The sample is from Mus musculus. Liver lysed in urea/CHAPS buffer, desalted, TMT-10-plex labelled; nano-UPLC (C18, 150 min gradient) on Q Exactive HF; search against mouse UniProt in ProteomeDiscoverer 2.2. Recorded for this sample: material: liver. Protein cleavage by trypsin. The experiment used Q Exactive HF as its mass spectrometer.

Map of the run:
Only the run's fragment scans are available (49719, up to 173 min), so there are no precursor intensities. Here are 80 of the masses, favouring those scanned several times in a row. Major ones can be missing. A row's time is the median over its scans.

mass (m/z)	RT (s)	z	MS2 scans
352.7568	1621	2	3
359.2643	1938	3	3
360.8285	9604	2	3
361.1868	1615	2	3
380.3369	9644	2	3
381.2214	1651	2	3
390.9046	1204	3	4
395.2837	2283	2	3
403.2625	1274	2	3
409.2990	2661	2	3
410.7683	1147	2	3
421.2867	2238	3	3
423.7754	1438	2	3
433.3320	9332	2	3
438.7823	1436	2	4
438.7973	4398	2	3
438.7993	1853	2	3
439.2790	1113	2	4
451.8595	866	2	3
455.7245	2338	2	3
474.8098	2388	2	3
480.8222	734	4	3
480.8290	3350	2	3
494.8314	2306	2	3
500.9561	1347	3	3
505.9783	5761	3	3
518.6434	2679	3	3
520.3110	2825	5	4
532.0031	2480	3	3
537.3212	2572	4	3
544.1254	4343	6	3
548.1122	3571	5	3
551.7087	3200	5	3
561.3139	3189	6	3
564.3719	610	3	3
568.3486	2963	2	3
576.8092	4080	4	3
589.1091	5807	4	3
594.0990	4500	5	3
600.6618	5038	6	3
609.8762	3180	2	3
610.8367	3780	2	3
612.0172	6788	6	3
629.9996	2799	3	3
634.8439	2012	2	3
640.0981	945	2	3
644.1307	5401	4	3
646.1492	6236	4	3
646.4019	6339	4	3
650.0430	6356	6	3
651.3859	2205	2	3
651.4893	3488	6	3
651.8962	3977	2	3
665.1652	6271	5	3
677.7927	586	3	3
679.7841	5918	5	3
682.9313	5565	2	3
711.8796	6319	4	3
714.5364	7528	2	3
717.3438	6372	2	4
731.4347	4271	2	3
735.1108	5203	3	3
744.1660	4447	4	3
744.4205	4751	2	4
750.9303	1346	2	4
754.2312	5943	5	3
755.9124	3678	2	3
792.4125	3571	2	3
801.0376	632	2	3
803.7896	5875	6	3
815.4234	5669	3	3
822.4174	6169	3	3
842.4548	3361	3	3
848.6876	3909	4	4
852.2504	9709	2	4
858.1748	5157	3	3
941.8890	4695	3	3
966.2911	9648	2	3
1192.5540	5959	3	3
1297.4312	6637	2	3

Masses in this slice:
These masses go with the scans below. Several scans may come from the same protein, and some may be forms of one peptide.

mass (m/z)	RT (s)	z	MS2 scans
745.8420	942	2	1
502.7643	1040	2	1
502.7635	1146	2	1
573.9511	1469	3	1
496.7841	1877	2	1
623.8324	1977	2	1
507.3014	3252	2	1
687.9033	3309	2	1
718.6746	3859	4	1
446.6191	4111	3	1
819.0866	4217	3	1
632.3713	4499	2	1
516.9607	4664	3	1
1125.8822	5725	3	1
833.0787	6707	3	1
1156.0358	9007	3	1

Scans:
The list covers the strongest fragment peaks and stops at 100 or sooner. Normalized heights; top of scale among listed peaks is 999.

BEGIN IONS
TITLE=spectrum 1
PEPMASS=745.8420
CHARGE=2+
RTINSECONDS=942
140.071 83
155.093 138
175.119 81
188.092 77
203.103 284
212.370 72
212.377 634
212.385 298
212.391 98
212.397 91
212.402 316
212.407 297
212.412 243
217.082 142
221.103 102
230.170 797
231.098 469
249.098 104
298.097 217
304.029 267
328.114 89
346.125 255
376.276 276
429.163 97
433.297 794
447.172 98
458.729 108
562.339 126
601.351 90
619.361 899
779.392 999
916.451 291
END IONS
Call: TEDTQHC(cam)GEGK(tmt), probability 99%
Protein: Sodium-coupled neutral amino acid transporter 3 (Slc38a3, Q9DCP2)
Matched peaks: 203.10 -> a2, 217.08 -> DT internal, 230.17 -> cleaved tag, 231.10 -> b2, 298.10 -> HC(cam) internal, 328.11 -> b3-H2O, 346.13 -> b3, 376.28 -> y1, 429.16 -> b4-H2O, 433.30 -> y2, 447.17 -> b4, 458.73 -> y6++, 562.34 -> y3, 601.35 -> y4-H2O, 619.36 -> y4, 779.39 -> y5, 916.45 -> y6

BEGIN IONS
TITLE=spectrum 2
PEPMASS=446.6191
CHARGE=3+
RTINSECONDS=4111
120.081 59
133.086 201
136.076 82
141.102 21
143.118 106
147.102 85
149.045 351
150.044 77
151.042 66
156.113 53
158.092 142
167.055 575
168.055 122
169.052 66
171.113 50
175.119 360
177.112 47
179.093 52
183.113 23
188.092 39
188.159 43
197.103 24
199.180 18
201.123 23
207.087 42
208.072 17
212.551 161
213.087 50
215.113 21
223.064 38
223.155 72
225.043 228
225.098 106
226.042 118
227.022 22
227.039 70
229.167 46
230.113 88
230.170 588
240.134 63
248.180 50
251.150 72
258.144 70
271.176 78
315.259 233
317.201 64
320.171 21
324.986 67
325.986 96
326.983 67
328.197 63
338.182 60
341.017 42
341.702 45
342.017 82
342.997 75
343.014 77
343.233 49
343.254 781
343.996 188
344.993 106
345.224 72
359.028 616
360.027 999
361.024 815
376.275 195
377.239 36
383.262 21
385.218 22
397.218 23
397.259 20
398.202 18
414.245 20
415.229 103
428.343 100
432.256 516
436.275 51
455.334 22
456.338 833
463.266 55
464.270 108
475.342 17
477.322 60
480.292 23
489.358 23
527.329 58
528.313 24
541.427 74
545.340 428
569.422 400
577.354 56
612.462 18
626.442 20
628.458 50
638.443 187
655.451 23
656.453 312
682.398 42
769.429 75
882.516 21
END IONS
Call: (tmt)-LLISHLSGIR, probability 99%
Protein: Serine beta-lactamase-like protein LACTB, mitochondrial (Lactb, Q9EP89)
Matched peaks: 158.09 -> y1-NH3, 175.12 -> y1, 230.17 -> cleaved tag, 240.13 -> LSG-H2O internal, 258.14 -> LSG internal, 271.18 -> y2-NH3, 315.26 -> a1, 320.17 -> ISH-H2O internal, 328.20 -> y3-NH3, 338.18 -> ISH internal, 341.70 -> y6++, 343.25 -> b1, 345.22 -> y3, 385.22 -> y7++, 397.26 -> b5++, 414.25 -> y4-H2O, 415.23 -> y4-NH3, 428.34 -> a2, 432.26 -> y4, 456.34 -> b2, 527.33 -> y5-H2O, 528.31 -> y5-NH3, 541.43 -> a3, 545.34 -> y5, 569.42 -> b3, 628.46 -> a4, 638.44 -> b4-H2O, 656.45 -> b4, 682.40 -> y6, 769.43 -> y7, 882.52 -> y8

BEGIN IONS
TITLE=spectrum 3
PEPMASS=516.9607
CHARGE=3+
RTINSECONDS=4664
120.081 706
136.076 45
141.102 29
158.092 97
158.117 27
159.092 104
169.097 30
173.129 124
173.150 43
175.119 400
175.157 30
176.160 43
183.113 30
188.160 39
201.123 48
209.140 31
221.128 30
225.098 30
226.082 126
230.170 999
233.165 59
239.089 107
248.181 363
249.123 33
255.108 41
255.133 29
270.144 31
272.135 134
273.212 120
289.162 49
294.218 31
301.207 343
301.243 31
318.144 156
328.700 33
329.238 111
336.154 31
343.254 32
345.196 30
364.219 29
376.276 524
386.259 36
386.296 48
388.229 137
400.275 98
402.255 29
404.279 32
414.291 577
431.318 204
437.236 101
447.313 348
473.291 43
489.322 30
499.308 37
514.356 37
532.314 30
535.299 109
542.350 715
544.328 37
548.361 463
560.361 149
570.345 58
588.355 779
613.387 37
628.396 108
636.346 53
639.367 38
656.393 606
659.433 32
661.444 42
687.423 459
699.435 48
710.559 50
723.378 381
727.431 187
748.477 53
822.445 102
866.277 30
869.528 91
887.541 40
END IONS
Call: (tmt)-ALQNAVSTFVNR, probability 99%
Protein: Hepatocyte growth factor-regulated tyrosine kinase substrate (Hgs, Q99LI8)
Matched peaks: 120.08 -> imm(F), 158.09 -> y1-NH3, 175.12 -> y1, 221.13 -> TF-CO internal, 230.17 -> cleaved tag, 249.12 -> TF internal, 272.14 -> y2-NH3, 273.21 -> a1, 289.16 -> y2, 301.21 -> b1, 318.14 -> STF-H2O internal, 336.15 -> STF internal, 386.30 -> a2, 388.23 -> y3, 414.29 -> b2, 514.36 -> a3, 535.30 -> y4, 542.35 -> b3, 628.40 -> a4, 636.35 -> y5, 639.37 -> b4-NH3, 656.39 -> b4, 699.44 -> a5, 723.38 -> y6, 727.43 -> b5, 822.45 -> y7

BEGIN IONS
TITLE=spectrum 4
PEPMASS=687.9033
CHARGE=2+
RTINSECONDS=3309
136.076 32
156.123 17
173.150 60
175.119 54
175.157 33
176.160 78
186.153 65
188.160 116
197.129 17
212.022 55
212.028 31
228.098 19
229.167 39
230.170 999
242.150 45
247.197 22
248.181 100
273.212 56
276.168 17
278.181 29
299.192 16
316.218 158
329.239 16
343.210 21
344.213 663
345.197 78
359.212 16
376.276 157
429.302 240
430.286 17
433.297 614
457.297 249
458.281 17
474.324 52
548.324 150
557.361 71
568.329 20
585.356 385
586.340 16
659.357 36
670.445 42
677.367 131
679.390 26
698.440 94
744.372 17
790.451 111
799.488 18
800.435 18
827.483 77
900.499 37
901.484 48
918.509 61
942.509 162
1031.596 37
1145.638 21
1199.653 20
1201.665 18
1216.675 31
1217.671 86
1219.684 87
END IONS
Call: (tmt)-NIQLEDGK(tmt), probability 99%
Protein: Cytosolic 10-formyltetrahydrofolate dehydrogenase (Aldh1l1, Q8R0Y6)
Matched peaks: 230.17 -> cleaved tag, 242.15 -> IQ internal, 316.22 -> a1, 344.21 -> b1, 376.28 -> y1, 429.30 -> a2, 433.30 -> y2, 457.30 -> b2, 548.32 -> y3, 557.36 -> a3, 568.33 -> b3-NH3, 585.36 -> b3, 659.36 -> y4-H2O, 670.45 -> a4, 677.37 -> y4, 679.39 -> p-NH3++, 698.44 -> b4, 790.45 -> y5, 799.49 -> a5, 827.48 -> b5, 900.50 -> y6-H2O, 901.48 -> y6-NH3, 918.51 -> y6, 942.51 -> b6, 1031.60 -> y7

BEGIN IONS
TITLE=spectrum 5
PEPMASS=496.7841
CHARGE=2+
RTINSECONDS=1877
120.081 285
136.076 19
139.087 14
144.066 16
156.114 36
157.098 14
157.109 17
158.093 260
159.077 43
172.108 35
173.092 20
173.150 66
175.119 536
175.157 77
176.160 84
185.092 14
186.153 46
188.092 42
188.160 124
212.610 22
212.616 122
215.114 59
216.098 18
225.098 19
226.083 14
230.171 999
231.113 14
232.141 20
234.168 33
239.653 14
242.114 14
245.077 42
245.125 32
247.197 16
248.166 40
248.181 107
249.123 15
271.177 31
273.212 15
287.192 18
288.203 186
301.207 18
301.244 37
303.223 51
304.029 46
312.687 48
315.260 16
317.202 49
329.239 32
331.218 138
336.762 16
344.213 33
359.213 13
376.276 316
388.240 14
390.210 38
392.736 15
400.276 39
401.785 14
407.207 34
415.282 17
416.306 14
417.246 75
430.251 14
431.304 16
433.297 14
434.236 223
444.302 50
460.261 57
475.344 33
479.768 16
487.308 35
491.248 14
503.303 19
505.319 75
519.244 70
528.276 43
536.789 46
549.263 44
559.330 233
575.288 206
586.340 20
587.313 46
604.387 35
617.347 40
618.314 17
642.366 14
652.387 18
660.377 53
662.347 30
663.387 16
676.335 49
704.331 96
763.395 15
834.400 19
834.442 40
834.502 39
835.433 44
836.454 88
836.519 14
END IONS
Call: (tmt)-TLDTTGR, probability 99%
Protein: Carnitine O-palmitoyltransferase 1, liver isoform (Cpt1a, P97742)
Matched peaks: 157.11 -> y1-H2O, 158.09 -> y1-NH3, 175.12 -> y1, 215.11 -> y2-NH3, 230.17 -> cleaved tag, 232.14 -> y2, 303.22 -> a1, 331.22 -> b1, 416.31 -> a2, 434.24 -> y4, 444.30 -> b2, 549.26 -> y5, 559.33 -> b3, 642.37 -> b4-H2O, 660.38 -> b4, 662.35 -> y6

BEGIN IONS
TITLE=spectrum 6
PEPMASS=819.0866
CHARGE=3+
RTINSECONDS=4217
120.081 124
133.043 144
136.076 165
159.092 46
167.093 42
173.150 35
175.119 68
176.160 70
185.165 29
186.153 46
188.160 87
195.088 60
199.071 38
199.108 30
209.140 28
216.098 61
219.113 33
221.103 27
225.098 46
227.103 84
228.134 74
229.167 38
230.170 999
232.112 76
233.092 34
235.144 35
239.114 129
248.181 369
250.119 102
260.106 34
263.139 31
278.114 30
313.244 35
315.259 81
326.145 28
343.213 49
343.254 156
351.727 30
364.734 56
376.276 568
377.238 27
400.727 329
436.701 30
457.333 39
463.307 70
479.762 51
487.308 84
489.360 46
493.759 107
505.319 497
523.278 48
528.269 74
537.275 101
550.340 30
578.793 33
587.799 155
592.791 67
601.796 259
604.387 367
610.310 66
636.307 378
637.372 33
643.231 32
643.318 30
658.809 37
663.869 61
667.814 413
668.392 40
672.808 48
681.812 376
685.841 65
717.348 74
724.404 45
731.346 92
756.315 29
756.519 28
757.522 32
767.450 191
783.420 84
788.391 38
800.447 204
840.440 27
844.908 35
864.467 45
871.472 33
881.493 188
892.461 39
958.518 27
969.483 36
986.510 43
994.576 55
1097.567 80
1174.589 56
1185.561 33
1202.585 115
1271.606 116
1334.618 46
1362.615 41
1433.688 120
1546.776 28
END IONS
Call: (tmt)-LRGEDGESEC(cam)VINYVEK(tmt), probability 99%
Protein: Cytosolic 10-formyltetrahydrofolate dehydrogenase (Aldh1l1, Q8R0Y6)
Matched peaks: 133.04 -> imm(C(cam)), 136.08 -> imm(Y), 228.13 -> IN internal, 230.17 -> cleaved tag, 232.11 -> C(cam)V-CO internal, 235.14 -> YV-CO internal, 250.12 -> NY-CO internal, 260.11 -> C(cam)V internal, 263.14 -> YV internal, 278.11 -> NY internal, 315.26 -> a1, 343.21 -> b4++, 343.25 -> b1, 376.28 -> y1, 400.73 -> b5++, 487.31 -> y2-H2O, 493.76 -> b7++, 505.32 -> y2, 528.27 -> b8-H2O++, 537.28 -> b8++, 592.79 -> b9-H2O++, 601.80 -> b9++, 604.39 -> y3, 668.39 -> b4-NH3, 672.81 -> b10-H2O++, 681.81 -> b10++, 731.35 -> b11++, 767.45 -> y4, 783.42 -> b5-NH3, 800.45 -> b5, 840.44 -> b6-NH3, 844.91 -> b13++, 864.47 -> y5-NH3, 881.49 -> y5, 958.52 -> a7, 969.48 -> b7-NH3, 986.51 -> b7, 994.58 -> y6, 1174.59 -> a9, 1185.56 -> b9-NH3, 1202.59 -> b9, 1334.62 -> a10, 1362.62 -> b10

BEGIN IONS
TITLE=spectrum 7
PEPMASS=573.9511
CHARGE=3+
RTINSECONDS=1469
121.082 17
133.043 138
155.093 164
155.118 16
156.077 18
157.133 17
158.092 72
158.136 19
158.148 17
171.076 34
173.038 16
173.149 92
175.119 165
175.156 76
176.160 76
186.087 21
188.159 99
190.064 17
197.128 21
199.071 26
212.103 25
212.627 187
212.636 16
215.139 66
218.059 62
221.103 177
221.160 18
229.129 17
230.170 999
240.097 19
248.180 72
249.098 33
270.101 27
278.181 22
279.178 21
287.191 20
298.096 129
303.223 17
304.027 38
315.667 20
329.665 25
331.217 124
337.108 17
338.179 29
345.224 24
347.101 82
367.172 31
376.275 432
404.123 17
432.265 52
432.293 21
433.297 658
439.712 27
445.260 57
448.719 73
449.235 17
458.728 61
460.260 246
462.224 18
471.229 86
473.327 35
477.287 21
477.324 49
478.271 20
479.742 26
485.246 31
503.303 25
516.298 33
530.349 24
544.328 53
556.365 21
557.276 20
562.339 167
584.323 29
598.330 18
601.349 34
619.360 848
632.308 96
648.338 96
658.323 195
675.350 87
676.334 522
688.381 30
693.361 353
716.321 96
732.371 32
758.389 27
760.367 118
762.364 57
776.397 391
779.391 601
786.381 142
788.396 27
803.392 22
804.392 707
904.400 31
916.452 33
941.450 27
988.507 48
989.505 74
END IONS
Compared with scan 1, the neutral mass is about 229.16 Da heavier. Shared peaks include that scan's y1, y2, y3, y4, y5, y6 and y6++. Moved by the same mass: scan 1's b2 to 460.26, b4 to 676.33.
Call: (tmt)-TEDTQHC(cam)GEGK(tmt), probability 99%
Protein: Sodium-coupled neutral amino acid transporter 3 (Slc38a3, Q9DCP2)
Matched peaks: 133.04 -> imm(C(cam)), 190.06 -> C(cam)G-CO internal, 218.06 -> C(cam)G internal, 230.17 -> cleaved tag, 270.10 -> HC(cam)-CO internal, 298.10 -> HC(cam) internal, 303.22 -> a1, 331.22 -> b1, 347.10 -> C(cam)GE internal, 367.17 -> TQH internal, 376.28 -> y1, 404.12 -> C(cam)GEG internal, 432.27 -> a2, 433.30 -> y2, 458.73 -> y6++, 460.26 -> b2, 462.22 -> b6-H2O++, 471.23 -> b6++, 544.33 -> y3-H2O, 557.28 -> b3-H2O, 562.34 -> y3, 601.35 -> y4-H2O, 619.36 -> y4, 648.34 -> a4, 658.32 -> b4-H2O, 676.33 -> b4, 762.36 -> y5-NH3, 776.40 -> a5, 779.39 -> y5, 786.38 -> b5-H2O, 804.39 -> b5, 916.45 -> y6, 941.45 -> b6

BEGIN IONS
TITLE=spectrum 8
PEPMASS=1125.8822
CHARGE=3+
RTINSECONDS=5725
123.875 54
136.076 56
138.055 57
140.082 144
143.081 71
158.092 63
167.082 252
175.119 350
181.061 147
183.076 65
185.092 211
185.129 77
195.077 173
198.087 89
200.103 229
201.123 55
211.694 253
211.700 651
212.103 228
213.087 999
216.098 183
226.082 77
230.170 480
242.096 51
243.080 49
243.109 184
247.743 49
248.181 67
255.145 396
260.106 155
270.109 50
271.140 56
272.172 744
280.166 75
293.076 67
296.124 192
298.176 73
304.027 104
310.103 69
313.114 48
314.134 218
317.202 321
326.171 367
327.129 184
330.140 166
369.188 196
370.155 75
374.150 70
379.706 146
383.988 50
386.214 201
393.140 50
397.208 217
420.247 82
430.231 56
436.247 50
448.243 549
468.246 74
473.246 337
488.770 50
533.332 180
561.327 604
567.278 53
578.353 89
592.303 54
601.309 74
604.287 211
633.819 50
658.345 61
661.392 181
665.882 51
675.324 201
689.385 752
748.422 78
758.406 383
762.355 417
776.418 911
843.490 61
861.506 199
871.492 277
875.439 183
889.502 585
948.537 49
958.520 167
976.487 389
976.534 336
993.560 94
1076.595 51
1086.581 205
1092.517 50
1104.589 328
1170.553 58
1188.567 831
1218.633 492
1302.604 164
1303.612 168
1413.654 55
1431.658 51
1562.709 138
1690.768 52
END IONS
Call: (tmt)-SMLQSLSQNPDLAAQMQN(deam)PDTLSAMSNPR, probability 50%; (tmt)-SMLQSLSQNPDLAAQMQNPDTLSAMSNPR selected as M+1, probability 35%; (tmt)-SMLQSLSQNPDLAAQMQ(deam)NPDTLSAMSNPR, probability 10%
Protein: a variant or close relative of Ubiquilin-1 (Ubqln1, Q8R317)
Matched peaks (first sequence): 143.08 -> AA internal, 158.09 -> y1-NH3, 175.12 -> y1, 185.09 -> PD-CO internal, 185.13 -> LA internal, 198.09 -> QS-H2O internal, 200.10 -> AQ internal, 201.12 -> SL internal, 212.10 -> NP internal, 213.09 -> PD internal, 216.10 -> QS internal, 230.17 -> cleaved tag, 243.11 -> QN internal, 255.15 -> y2-NH3, 260.11 -> QM internal, 271.14 -> AAQ internal, 272.17 -> y2, 296.12 -> PDT-H2O internal, 314.13 -> PDT internal, 317.20 -> b1, 326.17 -> PDL internal, 327.13 -> NPD internal, 330.14 -> SQN internal, 369.19 -> y3-NH3, 386.21 -> y3, 397.21 -> PDLA internal, 420.25 -> a2, 430.23 -> b2-H2O, 448.24 -> b2, 468.25 -> PDLAA internal, 473.25 -> y4, 533.33 -> a3, 561.33 -> b3, 604.29 -> y5, 661.39 -> a4, 675.32 -> y6, 689.39 -> b4, 748.42 -> a5, 758.41 -> b5-H2O, 762.36 -> y7, 776.42 -> b5, 861.51 -> a6, 871.49 -> b6-H2O, 875.44 -> y8, 889.50 -> b6, 948.54 -> a7, 958.52 -> b7-H2O, 976.49 -> y9, 976.53 -> b7, 1076.60 -> a8, 1086.58 -> b8-H2O, 1104.59 -> b8, 1170.55 -> y11-H2O, 1188.57 -> y11, 1218.63 -> b9, 1413.65 -> y13-H2O, 1431.66 -> y13

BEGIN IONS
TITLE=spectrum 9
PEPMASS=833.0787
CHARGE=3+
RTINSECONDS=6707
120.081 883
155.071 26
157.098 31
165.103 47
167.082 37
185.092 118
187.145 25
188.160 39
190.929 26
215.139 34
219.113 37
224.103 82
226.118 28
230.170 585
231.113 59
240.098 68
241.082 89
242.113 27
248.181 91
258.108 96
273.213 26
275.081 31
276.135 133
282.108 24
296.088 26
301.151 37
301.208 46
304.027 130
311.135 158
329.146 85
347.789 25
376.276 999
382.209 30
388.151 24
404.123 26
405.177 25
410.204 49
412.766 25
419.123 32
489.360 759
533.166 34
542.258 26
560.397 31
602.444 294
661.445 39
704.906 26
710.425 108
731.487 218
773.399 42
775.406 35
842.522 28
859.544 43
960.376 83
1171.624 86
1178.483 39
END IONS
Call: (ac)-AAPSGSVNC(cam)EEFAEFQELLK(tmt), probability 90%
Protein: Protein MIX23 (Mix23, Q8R3Q6)
Matched peaks: 120.08 -> imm(F), 157.10 -> a2, 167.08 -> b2-H2O, 185.09 -> b2, 219.11 -> FA internal, 224.10 -> PSG-H2O internal, 230.17 -> cleaved tag, 240.10 -> QE-H2O internal, 242.11 -> PSG internal, 258.11 -> QE internal, 275.08 -> NC(cam) internal, 276.14 -> FQ internal, 301.15 -> SVN internal, 329.15 -> PSGS internal, 376.28 -> y1, 404.12 -> NC(cam)E internal, 405.18 -> EFQ internal, 419.12 -> C(cam)EE internal, 489.36 -> y2, 533.17 -> NC(cam)EE internal, 542.26 -> PSGSVN internal, 602.44 -> y3, 731.49 -> y4, 842.52 -> y5-NH3, 859.54 -> y5

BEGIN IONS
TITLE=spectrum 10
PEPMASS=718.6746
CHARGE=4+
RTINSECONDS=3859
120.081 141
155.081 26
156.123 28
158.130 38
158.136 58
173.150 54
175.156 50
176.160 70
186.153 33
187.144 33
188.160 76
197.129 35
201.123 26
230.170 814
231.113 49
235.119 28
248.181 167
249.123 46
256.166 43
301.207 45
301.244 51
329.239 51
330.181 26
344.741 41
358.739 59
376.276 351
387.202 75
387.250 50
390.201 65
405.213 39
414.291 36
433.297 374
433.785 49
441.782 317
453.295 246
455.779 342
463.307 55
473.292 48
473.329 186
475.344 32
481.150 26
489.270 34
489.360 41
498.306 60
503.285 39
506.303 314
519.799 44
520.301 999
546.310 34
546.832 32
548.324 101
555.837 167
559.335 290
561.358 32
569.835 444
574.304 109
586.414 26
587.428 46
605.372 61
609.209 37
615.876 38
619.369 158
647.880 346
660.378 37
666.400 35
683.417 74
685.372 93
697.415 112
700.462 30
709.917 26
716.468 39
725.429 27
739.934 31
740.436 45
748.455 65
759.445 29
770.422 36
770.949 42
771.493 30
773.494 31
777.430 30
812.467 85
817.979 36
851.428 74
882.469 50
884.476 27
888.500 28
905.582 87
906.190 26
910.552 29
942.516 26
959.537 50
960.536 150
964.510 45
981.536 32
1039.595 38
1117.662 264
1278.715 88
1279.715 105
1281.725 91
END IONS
Call: (tmt)-K(tmt)EGHEVVGVFTIPDK(tmt)DGK(tmt), probability 99%
Protein: Cytosolic 10-formyltetrahydrofolate dehydrogenase (Aldh1l1, Q8R0Y6)
Matched peaks: 120.08 -> imm(F), 230.17 -> cleaved tag, 231.11 -> FT-H2O internal, 249.12 -> FT internal, 256.17 -> VVG internal, 358.74 -> b2++, 376.28 -> y1, 387.25 -> b3++, 405.21 -> GVFT internal, 433.30 -> y2, 453.30 -> y4++, 455.78 -> b4++, 473.29 -> DK(tmt) internal, 520.30 -> b5++, 548.32 -> y3, 559.34 -> y6++, 569.84 -> b6++, 587.43 -> b1, 615.88 -> y7++, 619.37 -> b7++, 647.88 -> b8++, 666.40 -> y8++, 685.37 -> PDK(tmt)D internal, 697.42 -> b9++, 716.47 -> b2, 739.93 -> y9++, 740.44 -> y9++ 13C, 770.95 -> b10++, 773.49 -> b3, 812.47 -> b11-H2O++, 817.98 -> y11++, 905.58 -> y4, 910.55 -> b4, 1039.60 -> b5, 1117.66 -> y6

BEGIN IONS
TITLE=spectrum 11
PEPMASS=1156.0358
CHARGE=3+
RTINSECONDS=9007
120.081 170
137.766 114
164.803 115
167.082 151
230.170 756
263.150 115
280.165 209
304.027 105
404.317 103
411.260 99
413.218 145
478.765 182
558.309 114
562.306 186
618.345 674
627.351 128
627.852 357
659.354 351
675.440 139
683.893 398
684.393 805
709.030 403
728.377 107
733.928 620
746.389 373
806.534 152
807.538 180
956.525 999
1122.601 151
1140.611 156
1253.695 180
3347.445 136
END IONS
Call: none found

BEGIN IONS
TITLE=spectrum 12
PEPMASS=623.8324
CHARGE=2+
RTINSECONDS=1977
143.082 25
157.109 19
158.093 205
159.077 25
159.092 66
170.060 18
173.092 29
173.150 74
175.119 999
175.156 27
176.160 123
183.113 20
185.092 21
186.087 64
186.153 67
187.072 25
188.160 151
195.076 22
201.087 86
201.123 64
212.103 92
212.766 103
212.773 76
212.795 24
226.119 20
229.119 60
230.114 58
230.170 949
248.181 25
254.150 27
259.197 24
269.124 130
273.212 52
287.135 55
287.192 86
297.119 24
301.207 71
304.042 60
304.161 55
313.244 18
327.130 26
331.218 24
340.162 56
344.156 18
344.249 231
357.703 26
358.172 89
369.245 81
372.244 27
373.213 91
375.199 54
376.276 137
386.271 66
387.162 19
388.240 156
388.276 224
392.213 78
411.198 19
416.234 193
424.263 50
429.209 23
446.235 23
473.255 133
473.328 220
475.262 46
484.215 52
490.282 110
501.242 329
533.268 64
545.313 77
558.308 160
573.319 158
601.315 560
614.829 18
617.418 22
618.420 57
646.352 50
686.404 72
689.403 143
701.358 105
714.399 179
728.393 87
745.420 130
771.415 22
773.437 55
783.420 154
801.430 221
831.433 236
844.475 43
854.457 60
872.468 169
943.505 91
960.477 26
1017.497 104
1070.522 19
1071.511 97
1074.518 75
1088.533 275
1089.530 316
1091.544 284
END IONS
Call: (tmt)-GEGQLSAAER, probability 99%
Protein: Elongation factor 2 (Eef2, P58252)
Matched peaks: 157.11 -> y1-H2O, 158.09 -> y1-NH3, 175.12 -> y1, 212.10 -> SAA-H2O internal, 230.11 -> SAA internal, 230.17 -> cleaved tag, 259.20 -> a1, 287.14 -> y2-NH3, 287.19 -> b1, 304.16 -> y2, 358.17 -> y3-NH3, 375.20 -> y3, 388.24 -> a2, 416.23 -> b2, 429.21 -> y4-NH3, 446.24 -> y4, 473.26 -> b3, 533.27 -> y5, 573.32 -> a4, 601.32 -> b4, 614.83 -> p-H2O++, 646.35 -> y6, 686.40 -> a5, 714.40 -> b5, 773.44 -> a6, 783.42 -> b6-H2O, 801.43 -> b6, 831.43 -> y8, 844.48 -> a7, 854.46 -> b7-H2O, 872.47 -> b7, 943.51 -> b8, 960.48 -> y9

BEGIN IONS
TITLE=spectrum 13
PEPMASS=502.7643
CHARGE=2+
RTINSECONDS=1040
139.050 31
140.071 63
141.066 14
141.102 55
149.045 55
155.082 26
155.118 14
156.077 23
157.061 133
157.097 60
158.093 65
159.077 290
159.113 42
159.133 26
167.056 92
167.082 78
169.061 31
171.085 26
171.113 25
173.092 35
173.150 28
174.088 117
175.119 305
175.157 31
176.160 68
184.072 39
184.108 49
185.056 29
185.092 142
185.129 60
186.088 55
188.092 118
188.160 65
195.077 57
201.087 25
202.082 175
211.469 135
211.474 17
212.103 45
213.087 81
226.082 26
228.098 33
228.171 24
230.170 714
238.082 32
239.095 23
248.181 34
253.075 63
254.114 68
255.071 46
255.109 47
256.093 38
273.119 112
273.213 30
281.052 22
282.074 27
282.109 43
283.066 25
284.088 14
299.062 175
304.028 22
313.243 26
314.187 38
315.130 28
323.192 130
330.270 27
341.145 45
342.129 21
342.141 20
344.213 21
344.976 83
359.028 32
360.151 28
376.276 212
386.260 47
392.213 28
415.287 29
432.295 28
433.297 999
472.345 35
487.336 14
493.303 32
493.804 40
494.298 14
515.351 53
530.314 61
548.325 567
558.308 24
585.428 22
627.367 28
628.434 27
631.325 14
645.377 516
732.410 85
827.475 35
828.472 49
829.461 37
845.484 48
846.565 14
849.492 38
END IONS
Call: SANSPDGK(tmt), probability 99%
Protein: Elongation factor 2 (Eef2, P58252)
Matched peaks: 141.07 -> b2-H2O, 159.08 -> b2, 230.17 -> cleaved tag, 255.11 -> b3-H2O, 256.09 -> b3-NH3, 273.12 -> b3, 314.19 -> y4-H2O++, 323.19 -> y4++, 342.14 -> b4-H2O, 360.15 -> b4, 376.28 -> y1, 415.29 -> y2-H2O, 433.30 -> y2, 530.31 -> y3-H2O, 548.33 -> y3, 627.37 -> y4-H2O, 645.38 -> y4, 732.41 -> y5

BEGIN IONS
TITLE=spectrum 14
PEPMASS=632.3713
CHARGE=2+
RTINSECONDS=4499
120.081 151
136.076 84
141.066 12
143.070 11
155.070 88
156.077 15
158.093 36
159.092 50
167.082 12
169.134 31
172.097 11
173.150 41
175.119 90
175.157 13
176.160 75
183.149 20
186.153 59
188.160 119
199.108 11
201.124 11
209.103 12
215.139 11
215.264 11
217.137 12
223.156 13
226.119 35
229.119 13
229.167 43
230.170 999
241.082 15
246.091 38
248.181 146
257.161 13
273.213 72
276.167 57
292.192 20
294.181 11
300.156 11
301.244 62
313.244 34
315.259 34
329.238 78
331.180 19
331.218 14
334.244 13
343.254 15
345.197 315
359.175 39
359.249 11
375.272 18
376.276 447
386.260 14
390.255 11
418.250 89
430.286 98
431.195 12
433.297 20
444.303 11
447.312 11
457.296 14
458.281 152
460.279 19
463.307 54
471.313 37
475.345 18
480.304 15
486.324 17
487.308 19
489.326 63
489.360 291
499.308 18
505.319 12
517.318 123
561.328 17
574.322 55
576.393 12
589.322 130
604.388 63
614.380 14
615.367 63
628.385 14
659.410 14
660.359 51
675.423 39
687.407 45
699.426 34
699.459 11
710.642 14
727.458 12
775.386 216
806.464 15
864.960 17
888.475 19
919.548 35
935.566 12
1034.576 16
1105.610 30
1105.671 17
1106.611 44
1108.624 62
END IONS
Call: (tmt)-DLMADLK(tmt), probability 99%
Protein: Annexin A6 (Anxa6, P14824)
Matched peaks: 230.17 -> cleaved tag, 300.16 -> ADL internal, 345.20 -> b1, 359.25 -> y1-NH3, 376.28 -> y1, 430.29 -> a2, 431.20 -> LMAD internal, 458.28 -> b2, 460.28 -> y6++, 489.36 -> y2, 561.33 -> a3, 589.32 -> b3, 604.39 -> y3, 660.36 -> b4, 675.42 -> y4, 775.39 -> b5, 806.46 -> y5, 888.48 -> b6, 919.55 -> y6

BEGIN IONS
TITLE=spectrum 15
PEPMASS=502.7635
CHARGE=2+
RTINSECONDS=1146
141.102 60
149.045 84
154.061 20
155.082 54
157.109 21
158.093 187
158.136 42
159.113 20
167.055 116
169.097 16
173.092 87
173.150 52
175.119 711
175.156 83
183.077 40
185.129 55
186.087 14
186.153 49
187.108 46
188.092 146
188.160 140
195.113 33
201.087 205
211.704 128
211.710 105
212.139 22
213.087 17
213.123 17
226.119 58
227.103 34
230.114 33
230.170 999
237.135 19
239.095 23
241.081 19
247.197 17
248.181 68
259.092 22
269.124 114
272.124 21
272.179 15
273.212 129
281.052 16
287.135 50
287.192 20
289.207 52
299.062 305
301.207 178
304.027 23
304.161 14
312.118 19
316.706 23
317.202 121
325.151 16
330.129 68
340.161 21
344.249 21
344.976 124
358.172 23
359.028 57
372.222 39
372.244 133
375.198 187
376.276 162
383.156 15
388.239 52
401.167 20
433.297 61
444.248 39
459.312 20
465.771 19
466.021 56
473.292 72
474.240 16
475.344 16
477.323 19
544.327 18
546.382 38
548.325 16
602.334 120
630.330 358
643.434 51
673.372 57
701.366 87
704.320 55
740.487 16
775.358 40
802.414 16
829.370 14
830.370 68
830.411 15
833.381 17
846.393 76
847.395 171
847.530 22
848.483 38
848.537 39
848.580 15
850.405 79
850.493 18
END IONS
Call: (tmt)-AAEEAER, probability 95%
Protein: Hepatocyte growth factor-regulated tyrosine kinase substrate (Hgs, Q99LI8) (or a close relative)
Matched peaks: 157.11 -> y1-H2O, 158.09 -> y1-NH3, 175.12 -> y1, 230.17 -> cleaved tag, 273.21 -> a1, 287.14 -> y2-NH3, 301.21 -> b1, 304.16 -> y2, 312.12 -> AEE-H2O internal, 330.13 -> AEE internal, 344.25 -> a2, 358.17 -> y3-NH3, 372.24 -> b2, 375.20 -> y3, 401.17 -> AEEA internal, 473.29 -> a3, 602.33 -> a4, 630.33 -> b4, 673.37 -> a5, 701.37 -> b5, 704.32 -> y6, 802.41 -> a6, 830.41 -> b6

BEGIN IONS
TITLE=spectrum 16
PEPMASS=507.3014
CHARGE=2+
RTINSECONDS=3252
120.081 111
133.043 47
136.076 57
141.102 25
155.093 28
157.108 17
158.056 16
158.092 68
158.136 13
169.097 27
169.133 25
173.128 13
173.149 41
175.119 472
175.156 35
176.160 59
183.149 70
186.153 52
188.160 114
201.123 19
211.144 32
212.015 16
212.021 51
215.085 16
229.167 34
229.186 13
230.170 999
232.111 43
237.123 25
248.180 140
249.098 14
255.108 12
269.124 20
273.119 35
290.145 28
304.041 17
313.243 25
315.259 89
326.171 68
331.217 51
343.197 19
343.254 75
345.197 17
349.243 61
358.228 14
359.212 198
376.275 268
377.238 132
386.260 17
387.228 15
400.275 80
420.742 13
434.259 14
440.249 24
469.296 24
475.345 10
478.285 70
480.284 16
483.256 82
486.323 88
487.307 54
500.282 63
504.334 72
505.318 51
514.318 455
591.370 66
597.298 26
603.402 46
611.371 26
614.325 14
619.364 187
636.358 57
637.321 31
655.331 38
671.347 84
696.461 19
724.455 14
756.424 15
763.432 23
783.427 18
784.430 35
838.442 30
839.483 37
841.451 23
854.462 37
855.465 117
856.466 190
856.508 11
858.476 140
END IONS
Call: (tmt)-IGNPLDR, probability 99%
Protein: Cytosolic 10-formyltetrahydrofolate dehydrogenase (Aldh1l1, Q8R0Y6)
Matched peaks: 157.11 -> y1-H2O, 158.09 -> y1-NH3, 175.12 -> y1, 230.17 -> cleaved tag, 269.12 -> GNP internal, 273.12 -> y2-NH3, 290.15 -> y2, 315.26 -> a1, 326.17 -> PLD internal, 343.25 -> b1, 400.28 -> b2, 483.26 -> y4-NH3, 486.32 -> a3, 500.28 -> y4, 514.32 -> b3, 597.30 -> y5-NH3, 611.37 -> b4, 614.33 -> y5, 671.35 -> y6, 696.46 -> a5, 724.46 -> b5, 839.48 -> b6

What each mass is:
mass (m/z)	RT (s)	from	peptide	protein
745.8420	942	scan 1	TEDTQHC(cam)GEGK(tmt)	Slc38a3
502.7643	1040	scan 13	SANSPDGK(tmt)	Eef2
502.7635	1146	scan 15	(tmt)-AAEEAER	Hgs (or a close relative)
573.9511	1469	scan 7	(tmt)-TEDTQHC(cam)GEGK(tmt)	Slc38a3
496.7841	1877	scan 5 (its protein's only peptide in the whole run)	(tmt)-TLDTTGR	Cpt1a (rests on one peptide)
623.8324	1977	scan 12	(tmt)-GEGQLSAAER	Eef2
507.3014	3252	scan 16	(tmt)-IGNPLDR	Aldh1l1
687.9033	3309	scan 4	(tmt)-NIQLEDGK(tmt)	Aldh1l1
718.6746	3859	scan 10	(tmt)-K(tmt)EGHEVVGVFTIPDK(tmt)DGK(tmt)	Aldh1l1
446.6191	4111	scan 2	(tmt)-LLISHLSGIR	Lactb
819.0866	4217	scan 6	(tmt)-LRGEDGESEC(cam)VINYVEK(tmt)	Aldh1l1
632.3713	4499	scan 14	(tmt)-DLMADLK(tmt)	Anxa6
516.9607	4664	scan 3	(tmt)-ALQNAVSTFVNR	Hgs
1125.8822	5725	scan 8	(tmt)-SMLQSLSQNPDLAAQMQN(deam)PDTLSAMSNPR (modification uncertain)	a variant or close relative of Ubqln1
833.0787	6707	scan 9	(ac)-AAPSGSVNC(cam)EEFAEFQELLK(tmt)	Mix23
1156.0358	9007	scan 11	not assigned	-

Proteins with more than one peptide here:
- Scans 3 and 15: 2 peptides of Hepatocyte growth factor-regulated tyrosine kinase substrate (Hgs, Q99LI8). These scans cover residues 409-420 and 496-502 of its 775 residues. 1 of the peptides could also come from a close relative.
- Scans 4, 6, 10 and 16: 4 peptides of Cytosolic 10-formyltetrahydrofolate dehydrogenase (Aldh1l1, Q8R0Y6). These scans cover residues 21-38, 291-298, 395-411 and 736-742 of its 902 residues.
- Scans 12 and 13: 2 peptides of Elongation factor 2 (Eef2, P58252). These scans cover residues 240-249 and 276-283 of its 858 residues.